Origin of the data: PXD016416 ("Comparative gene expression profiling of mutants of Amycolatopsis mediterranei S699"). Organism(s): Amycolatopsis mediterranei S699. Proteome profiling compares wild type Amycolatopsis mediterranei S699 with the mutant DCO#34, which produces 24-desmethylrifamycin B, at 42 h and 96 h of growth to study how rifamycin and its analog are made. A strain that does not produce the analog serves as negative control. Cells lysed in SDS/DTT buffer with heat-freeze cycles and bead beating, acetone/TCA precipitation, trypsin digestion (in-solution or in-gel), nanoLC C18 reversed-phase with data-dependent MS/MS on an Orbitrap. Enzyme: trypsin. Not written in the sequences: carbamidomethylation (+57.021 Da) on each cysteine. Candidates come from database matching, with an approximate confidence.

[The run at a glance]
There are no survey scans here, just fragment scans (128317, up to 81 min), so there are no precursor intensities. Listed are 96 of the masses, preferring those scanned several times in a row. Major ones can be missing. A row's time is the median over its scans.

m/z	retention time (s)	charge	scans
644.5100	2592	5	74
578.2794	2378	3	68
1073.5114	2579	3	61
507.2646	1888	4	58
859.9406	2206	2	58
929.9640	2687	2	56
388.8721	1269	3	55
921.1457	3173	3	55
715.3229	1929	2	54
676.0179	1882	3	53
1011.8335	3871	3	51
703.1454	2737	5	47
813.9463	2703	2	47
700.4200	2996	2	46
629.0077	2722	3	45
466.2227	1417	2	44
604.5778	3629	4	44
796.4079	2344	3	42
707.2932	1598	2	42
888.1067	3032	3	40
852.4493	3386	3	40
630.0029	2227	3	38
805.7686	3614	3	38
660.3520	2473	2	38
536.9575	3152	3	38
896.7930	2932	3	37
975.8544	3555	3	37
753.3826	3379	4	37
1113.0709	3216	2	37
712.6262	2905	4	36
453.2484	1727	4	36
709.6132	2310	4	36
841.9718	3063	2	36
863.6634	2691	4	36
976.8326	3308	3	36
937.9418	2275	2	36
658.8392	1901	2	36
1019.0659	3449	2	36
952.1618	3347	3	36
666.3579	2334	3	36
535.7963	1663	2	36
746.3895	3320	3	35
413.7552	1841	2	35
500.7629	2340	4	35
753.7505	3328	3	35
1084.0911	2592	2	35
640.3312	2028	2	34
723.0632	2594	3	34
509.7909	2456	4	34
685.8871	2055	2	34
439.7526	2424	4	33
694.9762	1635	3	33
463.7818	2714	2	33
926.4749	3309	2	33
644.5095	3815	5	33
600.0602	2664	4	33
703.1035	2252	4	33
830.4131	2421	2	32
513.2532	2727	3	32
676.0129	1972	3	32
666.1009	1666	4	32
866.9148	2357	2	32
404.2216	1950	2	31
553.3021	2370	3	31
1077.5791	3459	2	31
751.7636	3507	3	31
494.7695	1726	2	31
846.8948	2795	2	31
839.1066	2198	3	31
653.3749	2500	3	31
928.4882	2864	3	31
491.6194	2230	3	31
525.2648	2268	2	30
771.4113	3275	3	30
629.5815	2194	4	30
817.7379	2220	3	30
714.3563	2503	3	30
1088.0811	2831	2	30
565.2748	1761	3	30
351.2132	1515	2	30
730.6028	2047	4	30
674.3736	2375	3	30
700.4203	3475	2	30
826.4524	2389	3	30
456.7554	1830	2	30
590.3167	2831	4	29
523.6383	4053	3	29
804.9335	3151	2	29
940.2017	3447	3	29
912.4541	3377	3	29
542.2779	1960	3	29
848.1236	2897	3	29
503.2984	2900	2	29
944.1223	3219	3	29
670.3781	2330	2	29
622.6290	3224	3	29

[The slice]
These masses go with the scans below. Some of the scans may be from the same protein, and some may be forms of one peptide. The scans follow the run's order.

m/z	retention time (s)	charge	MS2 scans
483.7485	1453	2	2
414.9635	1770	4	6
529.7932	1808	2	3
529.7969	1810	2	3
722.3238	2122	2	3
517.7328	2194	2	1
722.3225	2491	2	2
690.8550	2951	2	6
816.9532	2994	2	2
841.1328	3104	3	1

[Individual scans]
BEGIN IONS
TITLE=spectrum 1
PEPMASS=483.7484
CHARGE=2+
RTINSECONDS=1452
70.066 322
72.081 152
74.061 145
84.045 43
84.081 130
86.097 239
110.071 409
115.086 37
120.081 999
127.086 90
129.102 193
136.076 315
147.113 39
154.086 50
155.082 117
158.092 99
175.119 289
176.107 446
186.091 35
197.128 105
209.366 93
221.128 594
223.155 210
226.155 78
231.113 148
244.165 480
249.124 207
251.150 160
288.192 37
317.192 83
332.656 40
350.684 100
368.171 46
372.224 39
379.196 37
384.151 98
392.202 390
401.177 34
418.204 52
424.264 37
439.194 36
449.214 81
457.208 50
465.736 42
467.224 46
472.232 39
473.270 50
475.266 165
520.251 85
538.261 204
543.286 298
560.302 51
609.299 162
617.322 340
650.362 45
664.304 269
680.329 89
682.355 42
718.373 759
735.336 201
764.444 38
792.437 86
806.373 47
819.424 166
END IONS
Fragment ions: 147.113 = y1 +K, 244.165 = y2 +P, 372.224 = y4 +GA, 473.270 = y5 +T, 560.302 = y6 +S, 617.322 = y7 +G, 718.373 = y8 +T, 819.424 = y9 +T, 249.124 = b2 +FT, 129.102 = y1-H2O, 226.155 = y2-H2O, 350.684 = y8-H2O 2+, 231.113 = b2-H2O, 221.128 = a2, 70.066 = imm P, 74.061 = imm T, 84.081 = imm K-NH3, 120.081 = imm F
Peptide: FTTGSTGAPK
ID confidence: 99%
Protein: Benzoate-CoA ligase (RAM_35745, A0A9R0P3P3)

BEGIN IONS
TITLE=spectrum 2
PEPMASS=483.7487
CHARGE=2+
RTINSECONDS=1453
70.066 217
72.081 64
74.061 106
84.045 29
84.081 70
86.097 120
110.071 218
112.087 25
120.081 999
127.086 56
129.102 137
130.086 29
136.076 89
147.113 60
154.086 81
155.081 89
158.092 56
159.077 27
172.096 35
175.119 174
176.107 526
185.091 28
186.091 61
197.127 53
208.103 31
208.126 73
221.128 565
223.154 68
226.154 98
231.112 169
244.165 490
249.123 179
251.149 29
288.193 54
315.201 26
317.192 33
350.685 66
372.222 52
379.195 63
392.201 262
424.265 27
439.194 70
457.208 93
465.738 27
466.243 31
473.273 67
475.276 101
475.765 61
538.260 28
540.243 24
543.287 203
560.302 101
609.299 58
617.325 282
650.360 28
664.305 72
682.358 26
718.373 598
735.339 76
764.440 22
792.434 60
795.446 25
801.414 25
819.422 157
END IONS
Same precursor as scan 1 and at about the same time. Recurring here: that scan's y1, y2, y4, y5, y6, y7, y8 and y9.
Fragment ions: 147.113 = y1 +K, 244.165 = y2 +P, 315.201 = y3 +A, 372.222 = y4 +G, 473.273 = y5 +T, 560.302 = y6 +S, 617.325 = y7 +G, 718.373 = y8 +T, 819.422 = y9 +T, 249.123 = b2 +FT, 129.102 = y1-H2O, 130.086 = y1-NH3, 226.154 = y2-H2O, 350.685 = y8-H2O 2+, 801.414 = y9-H2O, 231.112 = b2-H2O, 221.128 = a2, 159.077 = internal TG, 70.066 = imm P, 74.061 = imm T, 84.081 = imm K-NH3, 120.081 = imm F
Peptide: FTTGSTGAPK
ID confidence: 99%
Protein: Benzoate-CoA ligase (RAM_35745, A0A9R0P3P3)

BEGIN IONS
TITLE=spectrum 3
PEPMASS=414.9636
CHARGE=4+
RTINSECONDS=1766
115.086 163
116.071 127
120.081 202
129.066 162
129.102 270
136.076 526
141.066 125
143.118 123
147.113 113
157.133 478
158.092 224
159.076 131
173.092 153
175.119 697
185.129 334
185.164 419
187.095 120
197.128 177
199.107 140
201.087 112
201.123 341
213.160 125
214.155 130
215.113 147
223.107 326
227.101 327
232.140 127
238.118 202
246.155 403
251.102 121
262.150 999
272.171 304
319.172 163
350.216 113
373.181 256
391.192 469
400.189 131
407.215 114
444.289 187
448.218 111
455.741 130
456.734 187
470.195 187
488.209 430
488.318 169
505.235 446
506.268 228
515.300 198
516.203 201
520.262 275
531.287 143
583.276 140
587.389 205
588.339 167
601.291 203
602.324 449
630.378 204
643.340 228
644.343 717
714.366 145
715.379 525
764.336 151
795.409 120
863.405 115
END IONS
Fragment ions: no assignments
Peptide: unassigned

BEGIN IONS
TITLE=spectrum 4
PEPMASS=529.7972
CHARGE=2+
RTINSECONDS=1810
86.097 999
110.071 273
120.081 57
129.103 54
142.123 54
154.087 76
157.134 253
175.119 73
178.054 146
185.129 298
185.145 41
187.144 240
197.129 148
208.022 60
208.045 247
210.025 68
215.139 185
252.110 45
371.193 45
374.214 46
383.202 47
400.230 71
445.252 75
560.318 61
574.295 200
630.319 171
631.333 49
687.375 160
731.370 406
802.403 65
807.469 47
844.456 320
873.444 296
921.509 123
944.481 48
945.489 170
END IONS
Fragment ions: 175.119 = y1 +R, 400.230 = y3 +PQ, 630.319 = y5 +TE, 731.370 = y6 +T, 844.456 = y7 +I, 945.489 = y8 +T, 215.139 = b2 +IT, 383.202 = y3-NH3, 197.129 = b2-H2O, 187.144 = a2, 86.097 = imm L/I
Peptide: ITITTEPQR
ID confidence: 99%
Protein: Glycosyl hydrolase (RAM_15145, A0A9R0NVP6)
Probably mixed in: LAADIEAAQR [z=2] - 185.129 = b2, 371.193 = b4, 374.214 = y3, 445.252 = y4, 574.295 = y5, 687.375 = y6, 802.403 = y7, 873.444 = y8, 944.481 = y9

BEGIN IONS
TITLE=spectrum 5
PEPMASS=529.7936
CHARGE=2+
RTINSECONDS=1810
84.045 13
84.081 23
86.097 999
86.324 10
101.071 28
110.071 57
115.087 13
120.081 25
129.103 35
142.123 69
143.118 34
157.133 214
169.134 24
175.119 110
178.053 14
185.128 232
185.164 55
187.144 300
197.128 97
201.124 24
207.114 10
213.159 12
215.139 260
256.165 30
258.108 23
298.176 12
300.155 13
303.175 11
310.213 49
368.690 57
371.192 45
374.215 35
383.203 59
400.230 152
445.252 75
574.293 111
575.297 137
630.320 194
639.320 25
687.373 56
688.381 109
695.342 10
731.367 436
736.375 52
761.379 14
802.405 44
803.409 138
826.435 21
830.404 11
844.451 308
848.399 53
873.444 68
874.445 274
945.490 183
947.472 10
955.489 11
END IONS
The same precursor as scan 4 and at about the same time. The peaks in common include that scan's b2, y1, y3, y5, y6, y7 and y8.
Fragment ions: 175.119 = y1 +R, 303.175 = y2 +Q, 400.230 = y3 +P, 630.320 = y5 +TE, 731.367 = y6 +T, 844.451 = y7 +I, 945.490 = y8 +T, 215.139 = b2 +IT, 383.203 = y3-NH3, 826.435 = y7-H2O, 197.128 = b2-H2O, 310.213 = b3-H2O, 187.144 = a2, 84.045 = imm E-H2O, 86.097 = imm L/I, 101.071 = imm Q
Peptide: ITITTEPQR
ID confidence: 99%
Protein: Glycosyl hydrolase (RAM_15145, A0A9R0NVP6)
Probably mixed in: LAADIEAAQR [z=2] - 185.128 = b2, 256.165 = b3, 371.192 = b4, 374.215 = y3, 445.252 = y4, 574.293 = y5, 687.373 = y6, 802.405 = y7, 873.444 = y8

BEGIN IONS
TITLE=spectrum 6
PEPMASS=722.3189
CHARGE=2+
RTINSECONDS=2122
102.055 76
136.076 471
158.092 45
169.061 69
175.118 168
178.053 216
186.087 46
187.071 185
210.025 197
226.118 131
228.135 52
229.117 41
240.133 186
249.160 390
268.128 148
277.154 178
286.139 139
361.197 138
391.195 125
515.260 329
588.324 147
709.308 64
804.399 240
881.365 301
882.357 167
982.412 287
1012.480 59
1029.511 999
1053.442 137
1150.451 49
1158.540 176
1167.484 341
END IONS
Fragment ions: 175.118 = y1 +R, 709.308 = y5, 881.365 = y7 +GD, 982.412 = y8 +T, 1053.442 = y9 +A, 1167.484 = y10 +N, 277.154 = b2 +YL, 391.195 = b3 +N, 158.092 = y1-NH3, 1150.451 = y10-NH3, 249.160 = a2, 186.087 = internal NA, 228.135 = internal LN, 102.055 = imm E, 136.076 = imm Y
Peptide: YLNATGDEEFER
ID confidence: 90%
Protein: Glycosyl hydrolase (RAM_15145, A0A9R0NVP6)
Probably mixed in: EGVEPQSEQVWR [z=2] - 187.071 = b2, 286.139 = b3, 361.197 = y2, 588.324 = y4, 804.399 = y6, 1029.511 = y8, 1158.540 = y9

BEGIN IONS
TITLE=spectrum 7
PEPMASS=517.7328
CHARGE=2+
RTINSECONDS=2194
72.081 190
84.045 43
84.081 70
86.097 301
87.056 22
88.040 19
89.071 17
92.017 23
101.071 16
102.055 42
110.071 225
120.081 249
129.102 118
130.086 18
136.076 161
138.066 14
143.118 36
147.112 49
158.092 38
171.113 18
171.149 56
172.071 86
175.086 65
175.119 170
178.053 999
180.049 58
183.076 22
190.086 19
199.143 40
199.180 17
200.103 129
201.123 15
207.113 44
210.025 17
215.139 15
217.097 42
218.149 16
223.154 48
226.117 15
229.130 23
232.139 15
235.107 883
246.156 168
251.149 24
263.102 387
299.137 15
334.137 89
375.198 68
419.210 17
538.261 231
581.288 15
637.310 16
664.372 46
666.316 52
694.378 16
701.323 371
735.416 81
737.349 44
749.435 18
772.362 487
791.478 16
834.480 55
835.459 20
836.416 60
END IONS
Fragment ions: 175.119 = y1 +R, 246.156 = y2 +A, 375.198 = y3 +E, 538.261 = y4 +Y, 701.323 = y5 +Y, 772.362 = y6 +A, 263.102 = b2 +DF, 334.137 = b3 +A, 158.092 = y1-NH3, 229.130 = y2-NH3, 88.040 = a1, 235.107 = a2, 84.045 = imm E-H2O, 102.055 = imm E, 120.081 = imm F, 136.076 = imm Y
Peptide: DFAYYEAR
ID confidence: 99%
Protein: Glycosyl hydrolase (RAM_15145, A0A9R0NVP6)

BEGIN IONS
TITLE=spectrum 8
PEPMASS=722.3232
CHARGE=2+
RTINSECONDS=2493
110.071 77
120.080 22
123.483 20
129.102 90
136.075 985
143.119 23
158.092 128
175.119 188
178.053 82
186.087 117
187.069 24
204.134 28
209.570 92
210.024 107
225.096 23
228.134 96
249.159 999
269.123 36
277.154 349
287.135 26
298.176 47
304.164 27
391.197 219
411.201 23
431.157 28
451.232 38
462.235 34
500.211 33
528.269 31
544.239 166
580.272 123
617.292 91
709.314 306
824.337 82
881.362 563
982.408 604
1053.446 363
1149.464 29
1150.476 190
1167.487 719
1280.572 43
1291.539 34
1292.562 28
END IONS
Same precursor as scan 6, but 6 min later. Shared peaks include that scan's b2, b3, y1, y5, y7, y8, y9 and y10.
Fragment ions: 175.119 = y1 +R, 304.164 = y2 +E, 451.232 = y3 +F, 580.272 = y4 +E, 709.314 = y5 +E, 824.337 = y6 +D, 881.362 = y7 +G, 982.408 = y8 +T, 1053.446 = y9 +A, 1167.487 = y10 +N, 1280.572 = y11 +L, 277.154 = b2 +YL, 391.197 = b3 +N, 462.235 = b4 +A, 158.092 = y1-NH3, 287.135 = y2-NH3, 249.159 = a2, 186.087 = internal NA, 228.134 = internal LN, 120.080 = imm F, 136.075 = imm Y
Peptide: YLNATGDEEFER
ID confidence: 99%
Protein: Glycosyl hydrolase (RAM_15145, A0A9R0NVP6)

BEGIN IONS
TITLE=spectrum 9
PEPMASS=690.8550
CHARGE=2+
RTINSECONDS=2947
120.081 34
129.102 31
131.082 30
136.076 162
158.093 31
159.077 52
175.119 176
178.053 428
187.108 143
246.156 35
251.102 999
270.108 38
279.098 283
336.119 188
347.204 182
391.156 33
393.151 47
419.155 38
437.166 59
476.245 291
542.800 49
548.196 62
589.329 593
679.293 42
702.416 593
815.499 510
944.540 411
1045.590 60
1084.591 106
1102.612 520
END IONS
Fragment ions: 175.119 = y1 +R, 246.156 = y2 +A, 347.204 = y3 +T, 476.245 = y4 +E, 589.329 = y5 +L, 702.416 = y6 +L, 815.499 = y7 +L, 944.540 = y8 +E, 1045.590 = y9 +T, 1102.612 = y10 +G, 279.098 = b2 +DY, 336.119 = b3 +G, 437.166 = b4 +T, 679.293 = b6 +EL, 158.093 = y1-NH3, 1084.591 = y10-H2O, 542.800 = y10-H2O 2+, 419.155 = b4-H2O, 548.196 = b5-H2O, 251.102 = a2, 131.082 = internal GT-CO, 159.077 = internal GT, 136.076 = imm Y
Peptide: DYGTELLLETAR
ID confidence: 99%
Protein: Glycosyl hydrolase (RAM_15145, A0A9R0NVP6)

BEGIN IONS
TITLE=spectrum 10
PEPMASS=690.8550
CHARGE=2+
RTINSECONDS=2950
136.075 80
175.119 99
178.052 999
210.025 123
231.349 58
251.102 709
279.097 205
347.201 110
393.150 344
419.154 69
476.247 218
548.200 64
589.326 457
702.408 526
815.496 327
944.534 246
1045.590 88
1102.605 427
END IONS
The same precursor as scan 9 and at about the same time. Recurring here: scan 9's y3, y4, y5, y6, y7, y8, y9 and y10.
Fragment ions: 175.119 = y1 +R, 347.201 = y3 +TA, 476.247 = y4 +E, 589.326 = y5 +L, 702.408 = y6 +L, 815.496 = y7 +L, 944.534 = y8 +E, 1045.590 = y9 +T, 1102.605 = y10 +G, 279.097 = b2 +DY, 419.154 = b4-H2O, 548.200 = b5-H2O, 251.102 = a2, 136.075 = imm Y
Peptide: DYGTELLLETAR
ID confidence: 99%
Protein: Glycosyl hydrolase (RAM_15145, A0A9R0NVP6)

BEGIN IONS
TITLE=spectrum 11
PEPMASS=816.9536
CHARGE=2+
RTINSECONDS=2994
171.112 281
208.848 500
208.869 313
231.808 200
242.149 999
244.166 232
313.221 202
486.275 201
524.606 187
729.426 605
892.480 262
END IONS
Fragment ions: 244.166 = y2 +PK, 729.426 = y6, 171.112 = b2 +IG, 242.149 = b3 +A
Peptide: IGAVTAEVYPFLQPK
ID confidence: 90%
Protein: Benzoate-CoA ligase (RAM_35745, A0A9R0P3P3)

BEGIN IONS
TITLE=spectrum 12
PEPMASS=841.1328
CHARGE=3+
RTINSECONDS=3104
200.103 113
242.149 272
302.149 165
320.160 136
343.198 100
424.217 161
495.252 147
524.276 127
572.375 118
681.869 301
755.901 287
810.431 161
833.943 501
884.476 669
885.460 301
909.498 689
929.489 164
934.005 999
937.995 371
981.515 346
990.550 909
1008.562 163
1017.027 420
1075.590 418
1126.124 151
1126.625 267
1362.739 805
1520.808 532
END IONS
Fragment ions: 755.901 = y13 2+, 833.943 = y15 2+ +GV, 884.476 = y16 2+ +T, 934.005 = y17 2+ +V, 990.550 = y18 2+ +L, 1075.590 = y20 2+ +GL, 1126.124 = y21 2+ +T, 200.103 = b3 +AAG, 524.276 = b7-H2O, 1126.625 = y21 2+ 13C
Peptide: AAGATGLLVTGVPEAELLPGERPFR
ID confidence: 90%
Protein: Benzoate-CoA ligase (RAM_35745, A0A9R0P3P3)
Probably mixed in: AVATFASGPTVGTPEQVAEHLAALGK [z=3] - 242.149 = b3, 343.198 = b4, 572.375 = y6, 1362.739 = y13, 1520.808 = y15

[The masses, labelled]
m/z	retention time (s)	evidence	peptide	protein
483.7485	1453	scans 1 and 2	FTTGSTGAPK	Benzoate-CoA ligase (A0A9R0P3P3)
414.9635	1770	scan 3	not assigned	-
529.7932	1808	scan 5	ITITTEPQR	Glycosyl hydrolase (A0A9R0NVP6)
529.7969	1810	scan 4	ITITTEPQR	Glycosyl hydrolase (A0A9R0NVP6)
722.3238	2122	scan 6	YLNATGDEEFER	Glycosyl hydrolase (A0A9R0NVP6)
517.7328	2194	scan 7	DFAYYEAR	Glycosyl hydrolase (A0A9R0NVP6)
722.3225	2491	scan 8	YLNATGDEEFER	Glycosyl hydrolase (A0A9R0NVP6)
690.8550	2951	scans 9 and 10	DYGTELLLETAR	Glycosyl hydrolase (A0A9R0NVP6)
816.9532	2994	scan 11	IGAVTAEVYPFLQPK	Benzoate-CoA ligase (A0A9R0P3P3)
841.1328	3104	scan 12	AAGATGLLVTGVPEAELLPGERPFR	Benzoate-CoA ligase (A0A9R0P3P3)

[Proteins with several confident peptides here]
- Scans 1, 2, 11 and 12: 3 peptides of Benzoate-CoA ligase (RAM_35745, A0A9R0P3P3). These scans cover residues 80-94, 120-144 and 169-178 of its 504 residues.
- Scans 4, 5, 6, 7, 8, 9 and 10: 4 peptides of Glycosyl hydrolase (RAM_15145, A0A9R0NVP6). These scans cover residues 441-464, 615-622 and 748-756 of its 799 residues.